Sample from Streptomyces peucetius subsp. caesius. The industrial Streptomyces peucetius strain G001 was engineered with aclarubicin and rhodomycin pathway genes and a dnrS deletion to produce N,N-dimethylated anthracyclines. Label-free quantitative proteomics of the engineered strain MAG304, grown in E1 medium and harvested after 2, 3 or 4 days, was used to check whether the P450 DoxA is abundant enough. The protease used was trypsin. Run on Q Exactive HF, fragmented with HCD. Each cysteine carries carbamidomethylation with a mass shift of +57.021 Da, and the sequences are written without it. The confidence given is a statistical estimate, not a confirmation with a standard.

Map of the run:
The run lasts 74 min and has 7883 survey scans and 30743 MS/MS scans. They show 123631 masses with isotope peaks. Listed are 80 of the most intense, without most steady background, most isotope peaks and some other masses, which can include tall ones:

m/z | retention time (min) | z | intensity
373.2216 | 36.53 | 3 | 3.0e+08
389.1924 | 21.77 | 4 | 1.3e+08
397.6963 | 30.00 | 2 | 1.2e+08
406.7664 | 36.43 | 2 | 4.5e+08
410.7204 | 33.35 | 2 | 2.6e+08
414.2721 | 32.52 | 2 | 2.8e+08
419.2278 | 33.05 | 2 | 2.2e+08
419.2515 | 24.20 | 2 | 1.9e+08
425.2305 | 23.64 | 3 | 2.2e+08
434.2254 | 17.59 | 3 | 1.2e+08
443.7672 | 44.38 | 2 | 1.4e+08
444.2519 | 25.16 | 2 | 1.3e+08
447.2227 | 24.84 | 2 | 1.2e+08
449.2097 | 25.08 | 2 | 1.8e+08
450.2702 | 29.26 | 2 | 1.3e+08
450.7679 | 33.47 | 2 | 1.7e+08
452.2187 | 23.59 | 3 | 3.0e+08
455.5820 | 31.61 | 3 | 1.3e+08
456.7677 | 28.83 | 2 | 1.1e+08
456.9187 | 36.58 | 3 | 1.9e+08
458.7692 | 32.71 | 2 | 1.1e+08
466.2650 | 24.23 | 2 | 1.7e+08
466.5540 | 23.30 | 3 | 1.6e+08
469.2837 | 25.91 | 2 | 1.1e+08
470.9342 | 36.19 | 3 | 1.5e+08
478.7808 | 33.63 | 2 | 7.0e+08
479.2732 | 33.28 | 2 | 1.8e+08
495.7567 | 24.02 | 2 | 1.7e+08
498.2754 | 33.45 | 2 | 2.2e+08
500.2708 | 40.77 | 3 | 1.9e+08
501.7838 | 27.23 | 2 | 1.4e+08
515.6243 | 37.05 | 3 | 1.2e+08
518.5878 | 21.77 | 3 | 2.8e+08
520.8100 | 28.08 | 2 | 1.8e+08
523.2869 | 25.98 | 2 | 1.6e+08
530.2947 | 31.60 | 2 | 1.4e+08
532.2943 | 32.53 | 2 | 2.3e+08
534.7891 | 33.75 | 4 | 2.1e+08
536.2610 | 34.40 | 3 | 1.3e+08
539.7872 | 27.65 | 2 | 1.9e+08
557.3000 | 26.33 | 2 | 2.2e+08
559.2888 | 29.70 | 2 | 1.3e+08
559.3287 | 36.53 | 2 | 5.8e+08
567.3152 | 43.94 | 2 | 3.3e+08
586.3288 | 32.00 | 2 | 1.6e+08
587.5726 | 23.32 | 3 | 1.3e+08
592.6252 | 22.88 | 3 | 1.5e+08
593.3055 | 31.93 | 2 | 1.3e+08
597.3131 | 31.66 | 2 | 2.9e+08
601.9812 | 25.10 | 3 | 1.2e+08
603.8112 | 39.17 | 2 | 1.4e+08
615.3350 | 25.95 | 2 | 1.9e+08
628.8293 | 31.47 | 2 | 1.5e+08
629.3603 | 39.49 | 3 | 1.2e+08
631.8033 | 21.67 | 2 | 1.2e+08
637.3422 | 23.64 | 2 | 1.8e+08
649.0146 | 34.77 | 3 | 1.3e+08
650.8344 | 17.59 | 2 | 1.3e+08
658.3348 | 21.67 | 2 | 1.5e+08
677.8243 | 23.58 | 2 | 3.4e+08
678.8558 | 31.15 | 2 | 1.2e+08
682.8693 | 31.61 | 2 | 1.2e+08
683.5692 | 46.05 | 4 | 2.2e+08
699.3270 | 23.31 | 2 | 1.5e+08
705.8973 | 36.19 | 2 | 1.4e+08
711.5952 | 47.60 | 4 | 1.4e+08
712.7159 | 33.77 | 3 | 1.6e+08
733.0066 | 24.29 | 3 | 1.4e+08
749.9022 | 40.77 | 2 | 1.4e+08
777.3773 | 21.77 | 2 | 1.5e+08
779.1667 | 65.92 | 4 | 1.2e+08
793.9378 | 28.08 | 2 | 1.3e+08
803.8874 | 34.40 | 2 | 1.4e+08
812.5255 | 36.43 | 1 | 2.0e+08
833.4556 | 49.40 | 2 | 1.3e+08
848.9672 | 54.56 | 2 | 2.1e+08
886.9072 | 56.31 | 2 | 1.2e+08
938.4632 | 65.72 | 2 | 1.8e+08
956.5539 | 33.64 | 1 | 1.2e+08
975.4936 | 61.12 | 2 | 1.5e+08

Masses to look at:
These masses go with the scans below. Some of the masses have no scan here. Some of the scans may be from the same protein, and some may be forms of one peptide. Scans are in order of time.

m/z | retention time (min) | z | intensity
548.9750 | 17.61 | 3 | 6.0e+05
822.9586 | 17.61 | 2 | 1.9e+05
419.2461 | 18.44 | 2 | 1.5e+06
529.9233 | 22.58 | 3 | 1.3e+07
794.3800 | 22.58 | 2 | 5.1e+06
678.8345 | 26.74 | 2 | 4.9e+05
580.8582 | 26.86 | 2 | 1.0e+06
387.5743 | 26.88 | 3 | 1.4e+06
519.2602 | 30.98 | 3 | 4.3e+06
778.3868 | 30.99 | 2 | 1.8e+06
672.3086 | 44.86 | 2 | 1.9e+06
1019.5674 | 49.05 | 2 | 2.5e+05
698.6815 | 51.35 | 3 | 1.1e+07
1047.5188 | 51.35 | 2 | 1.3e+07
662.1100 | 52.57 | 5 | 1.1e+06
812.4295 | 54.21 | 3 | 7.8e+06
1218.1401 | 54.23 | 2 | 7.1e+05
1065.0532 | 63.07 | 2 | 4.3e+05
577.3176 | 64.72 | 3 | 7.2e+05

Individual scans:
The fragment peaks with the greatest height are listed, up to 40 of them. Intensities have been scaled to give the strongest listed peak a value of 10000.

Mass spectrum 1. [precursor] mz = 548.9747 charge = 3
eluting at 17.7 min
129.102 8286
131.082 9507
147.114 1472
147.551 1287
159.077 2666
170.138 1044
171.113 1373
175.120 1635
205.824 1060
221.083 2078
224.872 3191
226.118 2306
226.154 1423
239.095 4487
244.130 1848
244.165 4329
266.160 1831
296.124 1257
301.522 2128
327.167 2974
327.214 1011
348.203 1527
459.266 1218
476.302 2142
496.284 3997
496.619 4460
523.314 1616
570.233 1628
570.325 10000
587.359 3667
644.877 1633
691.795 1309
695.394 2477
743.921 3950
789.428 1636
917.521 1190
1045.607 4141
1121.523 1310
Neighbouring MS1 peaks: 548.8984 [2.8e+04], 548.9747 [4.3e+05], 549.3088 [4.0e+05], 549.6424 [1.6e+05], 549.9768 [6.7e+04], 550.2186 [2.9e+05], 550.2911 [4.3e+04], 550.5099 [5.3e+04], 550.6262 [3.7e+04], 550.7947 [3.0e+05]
Fragment assignments: 147.114 -> y1 | 244.165 -> y2 | 570.325 -> y5 | 1045.607 -> y9 | 523.314 -> y9(2+) | 587.359 -> y10(2+) | 644.877 -> y11(2+) | 695.394 -> y12(2+) | 743.921 -> y13(2+) | 496.284 -> y13(3+) | 159.077 -> b2 | 129.102 -> y1-H2O | 226.154 -> y2-H2O | 131.082 -> a2 | 226.118 -> internal PQ | 244.130 -> internal DK | 266.160 -> internal HK | 327.167 -> internal PQT | 348.203 -> internal PLH | 476.302 -> internal KPLH | 496.619 -> y13(3+) 13C
Suggested sequence: SAPTDKPLHKPQTPK - 99%
Source protein: Acyl-CoA dehydrogenase family protein (OGH68_26905, A0ABY6ICJ5)

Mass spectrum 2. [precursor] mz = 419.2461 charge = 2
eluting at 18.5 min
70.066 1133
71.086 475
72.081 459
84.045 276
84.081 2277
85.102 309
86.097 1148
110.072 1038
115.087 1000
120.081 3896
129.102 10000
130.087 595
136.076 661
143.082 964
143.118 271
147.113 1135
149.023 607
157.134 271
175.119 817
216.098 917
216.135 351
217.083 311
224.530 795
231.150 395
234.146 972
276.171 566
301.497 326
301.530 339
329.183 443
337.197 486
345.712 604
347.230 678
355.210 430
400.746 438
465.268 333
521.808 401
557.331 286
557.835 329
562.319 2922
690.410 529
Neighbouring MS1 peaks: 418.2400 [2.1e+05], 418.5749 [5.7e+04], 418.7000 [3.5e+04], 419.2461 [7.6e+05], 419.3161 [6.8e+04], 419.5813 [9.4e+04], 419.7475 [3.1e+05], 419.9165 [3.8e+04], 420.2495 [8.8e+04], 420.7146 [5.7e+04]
Fragment assignments: 147.113 -> y1 | 234.146 -> y2 | 347.230 -> y3 | 562.319 -> y5 | 690.410 -> y6 | 345.712 -> y6(2+) | 276.171 -> b2 | 129.102 -> y1-H2O | 130.087 -> y1-NH3 | 216.135 -> y2-H2O | 337.197 -> y6-NH3(2+) | 329.183 -> internal SQL | 84.045 -> imm(Q-NH3) | 84.081 -> imm(K-NH3) | 86.097 -> imm(L/I) | 120.081 -> imm(F)
Suggested sequence: FKSQLSK - 98%
Source protein: Superoxide dismutase (OGH68_11990, A0ABY6I5M7)

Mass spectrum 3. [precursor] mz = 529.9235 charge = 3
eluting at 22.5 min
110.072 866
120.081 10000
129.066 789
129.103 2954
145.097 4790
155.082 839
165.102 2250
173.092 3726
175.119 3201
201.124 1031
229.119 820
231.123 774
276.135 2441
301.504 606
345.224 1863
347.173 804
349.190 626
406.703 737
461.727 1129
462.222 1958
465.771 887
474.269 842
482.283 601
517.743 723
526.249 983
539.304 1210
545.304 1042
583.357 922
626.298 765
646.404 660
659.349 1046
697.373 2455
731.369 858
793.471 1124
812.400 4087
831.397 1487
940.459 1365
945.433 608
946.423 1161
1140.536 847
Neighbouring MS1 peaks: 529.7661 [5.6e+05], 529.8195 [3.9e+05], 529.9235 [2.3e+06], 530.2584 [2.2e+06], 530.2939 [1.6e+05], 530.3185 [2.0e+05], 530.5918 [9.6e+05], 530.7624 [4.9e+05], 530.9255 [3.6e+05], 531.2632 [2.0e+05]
Fragment assignments: 175.119 -> y1 | 345.224 -> y3 | 482.283 -> y4 | 539.304 -> y5 | 697.373 -> y7 | 349.190 -> y7(2+) | 812.400 -> y8 | 406.703 -> y8(2+) | 940.459 -> y9 | 1140.536 -> y11 | 173.092 -> b2 | 461.727 -> y9-H2O(2+) | 462.222 -> y9-NH3(2+) | 526.249 -> y10-H2O(2+) | 155.082 -> b2-H2O | 145.097 -> a2 | 276.135 -> internal FQ | 347.173 -> internal AFQ | 110.072 -> imm(H) | 120.081 -> imm(F)
Suggested sequence: TAFQAEQN[Deamidated]GTGHAVR - 99%

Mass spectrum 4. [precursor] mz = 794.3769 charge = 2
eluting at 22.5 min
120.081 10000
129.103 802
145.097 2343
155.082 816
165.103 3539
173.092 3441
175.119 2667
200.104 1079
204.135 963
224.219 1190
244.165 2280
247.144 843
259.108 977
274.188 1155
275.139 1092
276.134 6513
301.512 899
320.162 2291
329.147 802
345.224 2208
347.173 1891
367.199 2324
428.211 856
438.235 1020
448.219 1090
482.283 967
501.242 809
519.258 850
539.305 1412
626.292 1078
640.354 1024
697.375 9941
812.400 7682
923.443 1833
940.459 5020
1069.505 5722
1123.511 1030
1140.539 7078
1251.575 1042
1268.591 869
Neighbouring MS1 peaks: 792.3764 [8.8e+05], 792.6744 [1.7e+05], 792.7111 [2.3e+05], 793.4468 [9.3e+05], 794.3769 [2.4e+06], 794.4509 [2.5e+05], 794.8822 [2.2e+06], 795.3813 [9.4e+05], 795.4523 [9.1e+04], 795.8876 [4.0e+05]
Same neutral mass as scan 3, in a different charge state and at about the same time. Recurring here: that scan's y1, y3, y4, y5, y7, y8, y9 and y11.
Fragment assignments: 175.119 -> y1 | 274.188 -> y2 | 345.224 -> y3 | 482.283 -> y4 | 539.305 -> y5 | 640.354 -> y6 | 697.375 -> y7 | 812.400 -> y8 | 940.459 -> y9 | 1069.505 -> y10 | 1140.539 -> y11 | 1268.591 -> y12 | 173.092 -> b2 | 320.162 -> b3 | 448.219 -> b4 | 519.258 -> b5 | 923.443 -> y9-NH3 | 1123.511 -> y11-NH3 | 1251.575 -> y12-NH3 | 626.292 -> y12-NH3(2+) | 155.082 -> b2-H2O | 501.242 -> b5-H2O | 145.097 -> a2 | 200.104 -> internal QA | 276.134 -> internal FQ | 329.147 -> internal QAE | 347.173 -> internal AFQ | 120.081 -> imm(F)
Suggested sequence: TAFQAEQN[Deamidated]GTGHAVR - 90%

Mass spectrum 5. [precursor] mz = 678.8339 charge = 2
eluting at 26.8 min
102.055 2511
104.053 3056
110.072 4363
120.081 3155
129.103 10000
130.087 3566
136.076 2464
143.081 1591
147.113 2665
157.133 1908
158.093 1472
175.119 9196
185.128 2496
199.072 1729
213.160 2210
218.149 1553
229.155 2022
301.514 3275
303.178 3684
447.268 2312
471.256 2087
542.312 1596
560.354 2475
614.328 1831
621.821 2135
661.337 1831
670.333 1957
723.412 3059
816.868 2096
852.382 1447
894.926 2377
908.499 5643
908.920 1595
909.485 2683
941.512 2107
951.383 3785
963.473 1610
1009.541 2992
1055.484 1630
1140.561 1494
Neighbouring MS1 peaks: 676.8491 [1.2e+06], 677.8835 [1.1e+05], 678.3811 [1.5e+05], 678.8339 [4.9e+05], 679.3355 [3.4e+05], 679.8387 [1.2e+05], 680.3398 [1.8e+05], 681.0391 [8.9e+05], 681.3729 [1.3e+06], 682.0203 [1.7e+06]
Fragment assignments: 175.119 -> y1 | 447.268 -> y4 | 560.354 -> y5 | 723.412 -> y6 | 908.499 -> y8 | 1009.541 -> y9 | 1140.561 -> y10 | 158.093 -> y1-NH3 | 199.072 -> b2-H2O | 102.055 -> a1 | 104.053 -> imm(M) | 136.076 -> imm(Y)
Suggested sequence: ESMTGQYLSGKR - 99%

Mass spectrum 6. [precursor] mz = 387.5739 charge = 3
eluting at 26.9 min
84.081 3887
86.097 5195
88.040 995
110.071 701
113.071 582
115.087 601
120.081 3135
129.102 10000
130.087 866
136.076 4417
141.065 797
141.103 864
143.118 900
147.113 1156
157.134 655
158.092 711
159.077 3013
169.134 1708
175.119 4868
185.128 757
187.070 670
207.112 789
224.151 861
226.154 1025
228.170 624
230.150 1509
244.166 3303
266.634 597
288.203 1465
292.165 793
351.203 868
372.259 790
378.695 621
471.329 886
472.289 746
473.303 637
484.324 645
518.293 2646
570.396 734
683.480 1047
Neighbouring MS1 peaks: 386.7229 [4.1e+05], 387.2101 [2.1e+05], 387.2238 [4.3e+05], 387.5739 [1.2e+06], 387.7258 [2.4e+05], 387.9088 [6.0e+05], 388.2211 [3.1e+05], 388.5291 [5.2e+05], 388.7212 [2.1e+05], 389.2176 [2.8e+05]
Fragment assignments: 147.113 -> y1 | 244.166 -> y2 | 372.259 -> y3 | 471.329 -> y4 | 570.396 -> y5 | 683.480 -> y6 | 187.070 -> b2 | 129.102 -> y1-H2O | 130.087 -> y1-NH3 | 226.154 -> y2-H2O | 88.040 -> a1 | 159.077 -> a2 | 84.081 -> imm(K-NH3) | 86.097 -> imm(L/I) | 136.076 -> imm(Y)
Suggested sequence: DAYKLVVKPK - 99%
Source protein: DUF2092 domain-containing protein (OGH68_21315, A0ABY6I9S5)

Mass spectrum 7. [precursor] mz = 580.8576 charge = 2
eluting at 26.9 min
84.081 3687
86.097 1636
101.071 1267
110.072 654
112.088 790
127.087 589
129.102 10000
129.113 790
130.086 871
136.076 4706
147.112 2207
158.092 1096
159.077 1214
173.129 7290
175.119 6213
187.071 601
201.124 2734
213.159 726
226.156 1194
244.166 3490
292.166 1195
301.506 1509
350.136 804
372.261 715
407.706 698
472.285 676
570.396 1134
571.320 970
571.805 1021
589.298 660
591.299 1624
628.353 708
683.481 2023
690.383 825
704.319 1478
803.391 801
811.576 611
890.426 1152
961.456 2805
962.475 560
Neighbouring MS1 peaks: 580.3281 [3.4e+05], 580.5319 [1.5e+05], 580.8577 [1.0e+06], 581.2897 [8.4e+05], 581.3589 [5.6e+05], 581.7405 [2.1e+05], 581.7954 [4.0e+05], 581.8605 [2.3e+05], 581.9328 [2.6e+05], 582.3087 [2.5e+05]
Same neutral mass as scan 6, at another charge and at about the same time. The peaks in common include scan 6's b2, y1, y2, y3, y5 and y6.
Fragment assignments: 147.112 -> y1 | 244.166 -> y2 | 372.261 -> y3 | 570.396 -> y5 | 683.481 -> y6 | 811.576 -> y7 | 187.071 -> b2 | 350.136 -> b3 | 690.383 -> b6 | 129.102 -> y1-H2O | 130.086 -> y1-NH3 | 226.156 -> y2-H2O | 159.077 -> a2 | 84.081 -> imm(K-NH3) | 86.097 -> imm(L/I) | 136.076 -> imm(Y)
Suggested sequence: DAYKLVVKPK - 99%
Source protein: DUF2092 domain-containing protein (OGH68_21315, A0ABY6I9S5)

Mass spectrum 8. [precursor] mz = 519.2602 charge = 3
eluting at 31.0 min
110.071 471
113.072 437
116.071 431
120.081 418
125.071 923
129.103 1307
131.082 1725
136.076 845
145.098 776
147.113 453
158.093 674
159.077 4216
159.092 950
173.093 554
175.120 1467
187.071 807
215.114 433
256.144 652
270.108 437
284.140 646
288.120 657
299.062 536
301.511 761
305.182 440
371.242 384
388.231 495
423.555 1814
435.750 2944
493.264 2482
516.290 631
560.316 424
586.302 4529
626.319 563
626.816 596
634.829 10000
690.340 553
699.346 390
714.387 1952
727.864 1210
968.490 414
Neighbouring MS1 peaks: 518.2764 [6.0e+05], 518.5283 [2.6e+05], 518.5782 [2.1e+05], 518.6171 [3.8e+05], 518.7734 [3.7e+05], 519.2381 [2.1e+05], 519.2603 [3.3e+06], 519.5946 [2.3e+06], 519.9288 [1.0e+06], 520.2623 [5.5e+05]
Fragment assignments: 175.120 -> y1 | 388.231 -> y4 | 516.290 -> y6 | 714.387 -> y8 | 435.750 -> y9(2+) | 493.264 -> y10(2+) | 586.302 -> y11(2+) | 634.829 -> y12(2+) | 423.555 -> y12(3+) | 699.346 -> y13(2+) | 727.864 -> y14(2+) | 159.077 -> b2 | 288.120 -> b3 | 158.093 -> y1-NH3 | 215.114 -> y2-NH3 | 968.490 -> y10-NH3 | 626.319 -> y12-NH3(2+) | 690.340 -> y13-H2O(2+) | 270.108 -> b3-H2O | 131.082 -> a2 | 187.071 -> internal GE | 256.144 -> internal PW-CO | 284.140 -> internal PW | 159.092 -> imm(W) | 626.816 -> y12-NH3(2+) 13C
Suggested sequence: TGEPWDRPTGAGVGR - 99%
Source protein: Phosphoglucosamine mutase (glmM, A0ABY6ID33)

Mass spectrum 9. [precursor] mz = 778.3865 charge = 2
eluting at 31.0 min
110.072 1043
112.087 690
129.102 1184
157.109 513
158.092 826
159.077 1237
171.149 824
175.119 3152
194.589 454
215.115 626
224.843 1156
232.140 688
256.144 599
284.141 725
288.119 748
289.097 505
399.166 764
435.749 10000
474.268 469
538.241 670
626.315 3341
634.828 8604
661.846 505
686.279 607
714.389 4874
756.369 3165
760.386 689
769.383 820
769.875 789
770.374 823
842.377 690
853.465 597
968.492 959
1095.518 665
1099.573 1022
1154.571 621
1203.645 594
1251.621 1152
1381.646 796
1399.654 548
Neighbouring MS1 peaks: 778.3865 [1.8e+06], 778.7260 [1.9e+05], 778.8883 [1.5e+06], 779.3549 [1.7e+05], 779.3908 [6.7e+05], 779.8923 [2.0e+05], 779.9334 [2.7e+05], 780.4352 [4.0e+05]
The same neutral mass as scan 8, in a different charge state and at about the same time. The peaks in common include that scan's b2, b3, y1, y8, y9(2+) and y12(2+).
Fragment assignments: 175.119 -> y1 | 232.140 -> y2 | 714.389 -> y8 | 435.749 -> y9(2+) | 634.828 -> y12(2+) | 159.077 -> b2 | 288.119 -> b3 | 686.279 -> b6 | 842.377 -> b7 | 1381.646 -> b14 | 157.109 -> y1-H2O | 158.092 -> y1-NH3 | 215.115 -> y2-NH3 | 853.465 -> y9-NH3 | 968.492 -> y10-NH3 | 1154.571 -> y11-NH3 | 1251.621 -> y12-NH3 | 626.315 -> y12-NH3(2+) | 769.383 -> precursor-H2O(2+) | 769.875 -> precursor-NH3(2+) | 256.144 -> internal PW-CO | 284.141 -> internal PW | 399.166 -> internal PWD | 112.087 -> imm(R-NH3) | 770.374 -> precursor-NH3(2+) 13C
Suggested sequence: TGEPWDRPTGAGVGR - 90%
Source protein: Phosphoglucosamine mutase (glmM, A0ABY6ID33)

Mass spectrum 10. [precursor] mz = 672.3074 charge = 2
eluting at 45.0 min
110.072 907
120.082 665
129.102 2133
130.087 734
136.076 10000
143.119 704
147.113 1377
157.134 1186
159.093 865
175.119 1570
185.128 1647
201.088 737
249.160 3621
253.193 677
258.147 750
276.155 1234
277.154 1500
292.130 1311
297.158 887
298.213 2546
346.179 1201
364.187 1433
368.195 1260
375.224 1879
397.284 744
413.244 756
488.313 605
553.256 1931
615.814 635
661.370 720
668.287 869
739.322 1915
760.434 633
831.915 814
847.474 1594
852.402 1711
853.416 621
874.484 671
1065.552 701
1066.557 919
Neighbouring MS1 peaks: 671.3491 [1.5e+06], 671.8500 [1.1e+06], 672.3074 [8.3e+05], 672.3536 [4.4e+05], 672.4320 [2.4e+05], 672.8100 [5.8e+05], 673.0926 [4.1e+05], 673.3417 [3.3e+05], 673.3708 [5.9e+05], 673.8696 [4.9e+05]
Fragment assignments: 175.119 -> y1 | 553.256 -> y4 | 668.287 -> y5 | 739.322 -> y6 | 852.402 -> y7 | 201.088 -> b2 | 120.082 -> imm(F) | 136.076 -> imm(Y)
Suggested sequence: EAYQLADAFCR - 99%
Source protein: Acyl-CoA dehydrogenase family protein (OGH68_26905, A0ABY6ICJ5)

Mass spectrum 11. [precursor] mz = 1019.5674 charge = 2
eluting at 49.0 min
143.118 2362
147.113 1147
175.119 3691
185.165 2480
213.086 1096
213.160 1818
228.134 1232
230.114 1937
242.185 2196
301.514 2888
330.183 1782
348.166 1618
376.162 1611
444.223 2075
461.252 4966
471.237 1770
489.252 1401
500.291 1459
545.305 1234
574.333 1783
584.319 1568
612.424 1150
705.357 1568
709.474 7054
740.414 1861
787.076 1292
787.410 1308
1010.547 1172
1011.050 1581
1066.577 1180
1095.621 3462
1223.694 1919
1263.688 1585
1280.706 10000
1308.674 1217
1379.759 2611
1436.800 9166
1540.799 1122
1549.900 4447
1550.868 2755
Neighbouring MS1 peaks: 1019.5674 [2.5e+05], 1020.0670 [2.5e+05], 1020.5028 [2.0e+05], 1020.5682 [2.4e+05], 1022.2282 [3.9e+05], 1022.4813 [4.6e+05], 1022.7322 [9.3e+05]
Fragment assignments: 147.113 -> y1 | 612.424 -> y5 | 709.474 -> y6 | 1095.621 -> y10 | 1223.694 -> y11 | 1280.706 -> y12 | 1379.759 -> y13 | 1436.800 -> y14 | 1549.900 -> y15 | 376.162 -> b5 | 489.252 -> b6 | 1263.688 -> y12-NH3 | 471.237 -> b6-H2O | 584.319 -> b7-H2O | 740.414 -> b9-H2O | 348.166 -> a5 | 461.252 -> a6 | 1010.547 -> precursor-H2O(2+) | 1011.050 -> precursor-NH3(2+) | 185.165 -> internal LV-CO | 213.160 -> internal LV | 228.134 -> internal GGI
Suggested sequence: GGFGGILGVGQGSQNPPRLVK - 99%

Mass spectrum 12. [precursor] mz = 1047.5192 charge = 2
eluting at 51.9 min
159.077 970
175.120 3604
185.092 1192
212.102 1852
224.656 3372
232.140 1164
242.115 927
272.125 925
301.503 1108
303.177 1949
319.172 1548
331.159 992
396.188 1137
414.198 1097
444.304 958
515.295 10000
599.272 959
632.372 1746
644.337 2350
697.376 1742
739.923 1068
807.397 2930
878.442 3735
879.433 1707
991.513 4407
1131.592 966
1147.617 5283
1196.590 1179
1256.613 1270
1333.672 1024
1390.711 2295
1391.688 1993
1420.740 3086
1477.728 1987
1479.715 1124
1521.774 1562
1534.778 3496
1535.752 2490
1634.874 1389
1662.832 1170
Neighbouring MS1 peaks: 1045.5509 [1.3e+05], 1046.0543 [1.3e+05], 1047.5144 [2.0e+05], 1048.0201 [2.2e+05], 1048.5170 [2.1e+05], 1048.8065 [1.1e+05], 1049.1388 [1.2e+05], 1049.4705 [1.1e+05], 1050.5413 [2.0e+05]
Fragment assignments: 175.120 -> y1 | 232.140 -> y2 | 319.172 -> y3 | 515.295 -> y5 | 644.337 -> y6 | 807.397 -> y7 | 878.442 -> y8 | 991.513 -> y9 | 1147.617 -> y11 | 1333.672 -> y12 | 1390.711 -> y13 | 1477.728 -> y14 | 1534.778 -> y15 | 1662.832 -> y16 | 159.077 -> b2 | 331.159 -> b4 | 212.102 -> b3-H2O | 414.198 -> b5-H2O | 599.272 -> b7-H2O
Suggested sequence: ASATTQGSGWGVLAYEPVSGR - 99%
Source protein: Superoxide dismutase (OGH68_11990, A0ABY6I5M7)

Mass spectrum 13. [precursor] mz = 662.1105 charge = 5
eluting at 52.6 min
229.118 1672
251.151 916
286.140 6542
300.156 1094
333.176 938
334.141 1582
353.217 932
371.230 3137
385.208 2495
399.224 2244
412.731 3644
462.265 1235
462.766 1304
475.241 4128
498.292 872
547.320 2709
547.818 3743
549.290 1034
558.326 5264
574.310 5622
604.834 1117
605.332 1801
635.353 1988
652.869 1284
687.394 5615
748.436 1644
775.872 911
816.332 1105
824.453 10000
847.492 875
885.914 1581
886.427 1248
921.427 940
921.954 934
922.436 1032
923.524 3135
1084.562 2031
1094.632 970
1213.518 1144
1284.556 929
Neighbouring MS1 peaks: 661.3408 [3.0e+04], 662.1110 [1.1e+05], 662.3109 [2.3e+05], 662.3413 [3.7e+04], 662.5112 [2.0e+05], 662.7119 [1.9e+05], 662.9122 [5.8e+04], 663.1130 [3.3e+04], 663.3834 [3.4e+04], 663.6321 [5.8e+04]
Fragment assignments: 333.176 -> y3 | 558.326 -> y5 | 1084.562 -> y10 | 775.872 -> y14(2+) | 885.914 -> y16(2+) | 921.427 -> y17(2+) | 816.332 -> b7-NH3
Suggested sequence: NNQQNSFWFADIAGYDDVHPEKGDPKADK - 60%
Likely co-fragmented peptide: IDGLVHLVGGWR (2+, m/z 661.37): 229.118 -> b2 | 286.140 -> b3 | 399.224 -> b4 | 475.241 -> y4 | 498.292 -> b5 | 574.310 -> y5 | 635.353 -> b6 | 687.394 -> y6 | 748.436 -> b7 | 824.453 -> y7 | 923.524 -> y8

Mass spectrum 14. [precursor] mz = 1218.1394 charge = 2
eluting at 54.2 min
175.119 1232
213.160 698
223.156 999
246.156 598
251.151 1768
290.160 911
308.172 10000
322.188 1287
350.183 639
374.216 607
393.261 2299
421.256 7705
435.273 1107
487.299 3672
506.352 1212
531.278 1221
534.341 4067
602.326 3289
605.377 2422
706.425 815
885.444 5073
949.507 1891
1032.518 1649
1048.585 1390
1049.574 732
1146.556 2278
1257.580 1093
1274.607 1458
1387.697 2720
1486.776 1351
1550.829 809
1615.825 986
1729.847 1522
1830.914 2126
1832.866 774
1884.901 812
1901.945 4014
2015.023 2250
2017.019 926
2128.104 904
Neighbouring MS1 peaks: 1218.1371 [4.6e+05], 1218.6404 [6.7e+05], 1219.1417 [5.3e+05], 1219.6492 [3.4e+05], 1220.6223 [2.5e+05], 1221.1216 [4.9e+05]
Fragment assignments: 175.119 -> y1 | 246.156 -> y2 | 374.216 -> y3 | 487.299 -> y4 | 602.326 -> y5 | 885.444 -> y8 | 1032.518 -> y9 | 1146.556 -> y10 | 1274.607 -> y11 | 1387.697 -> y12 | 1486.776 -> y13 | 1729.847 -> y15 | 1830.914 -> y16 | 1901.945 -> y17 | 2015.023 -> y18 | 2128.104 -> y19 | 308.172 -> b3 | 421.256 -> b4 | 534.341 -> b5 | 605.377 -> b6 | 706.425 -> b7 | 949.507 -> b9 | 1048.585 -> b10 | 1550.829 -> b14 | 1257.580 -> y11-NH3 | 1884.901 -> y17-NH3 | 290.160 -> b3-H2O | 393.261 -> a4 | 213.160 -> internal VL | 223.156 -> internal HL-CO | 251.151 -> internal HL | 322.188 -> internal AHL | 435.273 -> internal AHLI
Suggested sequence: VAHLIATNEVLQNFPADDLQAR - 99%

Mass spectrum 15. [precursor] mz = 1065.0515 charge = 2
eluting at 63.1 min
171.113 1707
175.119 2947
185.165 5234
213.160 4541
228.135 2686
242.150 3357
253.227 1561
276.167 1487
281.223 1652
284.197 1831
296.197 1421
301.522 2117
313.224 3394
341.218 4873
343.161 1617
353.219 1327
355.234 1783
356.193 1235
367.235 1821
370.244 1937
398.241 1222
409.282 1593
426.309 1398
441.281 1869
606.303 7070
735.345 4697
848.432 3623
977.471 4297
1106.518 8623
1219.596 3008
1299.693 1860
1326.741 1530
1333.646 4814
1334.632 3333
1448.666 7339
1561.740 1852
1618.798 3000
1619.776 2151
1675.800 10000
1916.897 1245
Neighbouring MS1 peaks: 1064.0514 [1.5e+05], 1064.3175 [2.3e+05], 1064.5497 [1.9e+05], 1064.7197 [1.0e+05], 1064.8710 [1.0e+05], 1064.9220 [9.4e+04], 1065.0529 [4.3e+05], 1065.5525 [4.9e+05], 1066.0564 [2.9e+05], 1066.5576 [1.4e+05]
Fragment assignments: 175.119 -> y1 | 276.167 -> y2 | 606.303 -> y5 | 735.345 -> y6 | 848.432 -> y7 | 977.471 -> y8 | 1106.518 -> y9 | 1219.596 -> y10 | 1333.646 -> y11 | 1448.666 -> y12 | 1561.740 -> y13 | 1675.800 -> y15 | 213.160 -> b2 | 284.197 -> b3 | 341.218 -> b4 | 185.165 -> a2 | 313.224 -> a4 | 171.113 -> internal VA | 228.135 -> internal NI | 242.150 -> internal AGL | 343.161 -> internal IDN
Suggested sequence: IVAGLGGIDNIEEIEGCITR - 99%

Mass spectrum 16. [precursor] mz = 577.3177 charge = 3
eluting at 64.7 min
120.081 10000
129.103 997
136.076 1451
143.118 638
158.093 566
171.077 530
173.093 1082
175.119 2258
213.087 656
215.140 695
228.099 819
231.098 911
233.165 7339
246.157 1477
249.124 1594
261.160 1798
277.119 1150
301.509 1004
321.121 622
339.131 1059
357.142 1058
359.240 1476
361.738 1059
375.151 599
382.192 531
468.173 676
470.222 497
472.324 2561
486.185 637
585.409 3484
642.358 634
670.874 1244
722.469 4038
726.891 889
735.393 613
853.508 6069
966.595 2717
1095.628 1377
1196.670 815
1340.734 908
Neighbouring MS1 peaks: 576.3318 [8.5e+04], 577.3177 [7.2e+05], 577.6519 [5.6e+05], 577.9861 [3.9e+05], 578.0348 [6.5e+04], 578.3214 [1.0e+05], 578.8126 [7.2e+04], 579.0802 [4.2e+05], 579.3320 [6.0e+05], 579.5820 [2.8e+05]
Fragment assignments: 175.119 -> y1 | 246.157 -> y2 | 359.240 -> y3 | 472.324 -> y4 | 585.409 -> y5 | 722.469 -> y6 | 361.738 -> y6(2+) | 853.508 -> y7 | 966.595 -> y8 | 1095.628 -> y9 | 642.358 -> y11(2+) | 1340.734 -> y12 | 670.874 -> y12(2+) | 735.393 -> y13(2+) | 261.160 -> b2 | 158.093 -> y1-NH3 | 233.165 -> a2 | 213.087 -> internal TE-H2O | 231.098 -> internal TE | 249.124 -> internal FE-CO | 277.119 -> internal FE | 375.151 -> internal EGST | 382.192 -> internal IMH | 120.081 -> imm(F)
Suggested sequence: IFEGSTEIMHLLIAR - 99%
Source protein: Acyl-CoA dehydrogenase family protein (OGH68_26905, A0ABY6ICJ5)

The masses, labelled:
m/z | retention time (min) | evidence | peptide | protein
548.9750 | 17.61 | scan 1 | SAPTDKPLHKPQTPK | Acyl-CoA dehydrogenase family protein (A0ABY6ICJ5)
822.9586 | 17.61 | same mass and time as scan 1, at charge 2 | SAPTDKPLHKPQTPK | Acyl-CoA dehydrogenase family protein (A0ABY6ICJ5)
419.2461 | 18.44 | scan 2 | FKSQLSK | Superoxide dismutase (A0ABY6I5M7)
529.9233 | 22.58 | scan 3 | TAFQAEQN[Deamidated]GTGHAVR | -
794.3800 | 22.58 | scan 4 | TAFQAEQN[Deamidated]GTGHAVR | -
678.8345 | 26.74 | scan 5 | ESMTGQYLSGKR | -
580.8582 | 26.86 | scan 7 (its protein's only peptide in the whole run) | DAYKLVVKPK | DUF2092 domain-containing protein (A0ABY6I9S5) (rests on one peptide)
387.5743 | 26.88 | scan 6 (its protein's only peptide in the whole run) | DAYKLVVKPK | DUF2092 domain-containing protein (A0ABY6I9S5) (rests on one peptide)
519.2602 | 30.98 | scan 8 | TGEPWDRPTGAGVGR | glmM
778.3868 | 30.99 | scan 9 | TGEPWDRPTGAGVGR | glmM
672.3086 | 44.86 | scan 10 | EAYQLADAFCR | Acyl-CoA dehydrogenase family protein (A0ABY6ICJ5)
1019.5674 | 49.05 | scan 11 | GGFGGILGVGQGSQNPPRLVK | -
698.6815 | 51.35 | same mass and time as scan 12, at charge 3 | ASATTQGSGWGVLAYEPVSGR | Superoxide dismutase (A0ABY6I5M7)
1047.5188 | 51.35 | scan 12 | ASATTQGSGWGVLAYEPVSGR | Superoxide dismutase (A0ABY6I5M7)
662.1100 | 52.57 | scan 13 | NNQQNSFWFADIAGYDDVHPEKGDPKADK (uncertain) | -
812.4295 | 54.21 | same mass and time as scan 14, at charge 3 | VAHLIATNEVLQNFPADDLQAR | -
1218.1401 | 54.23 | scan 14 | VAHLIATNEVLQNFPADDLQAR | -
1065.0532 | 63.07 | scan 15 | IVAGLGGIDNIEEIEGCITR | -
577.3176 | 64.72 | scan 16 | IFEGSTEIMHLLIAR | Acyl-CoA dehydrogenase family protein (A0ABY6ICJ5)

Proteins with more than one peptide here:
- Scans 1, 10 and 16: 3 peptides of Acyl-CoA dehydrogenase family protein (OGH68_26905, A0ABY6ICJ5). These scans cover residues 2-16, 429-443 and 574-584 of its 652 residues.
- Scans 2 and 12: 2 peptides of Superoxide dismutase (OGH68_11990, A0ABY6I5M7). These scans cover residues 114-141 of its 211 residues.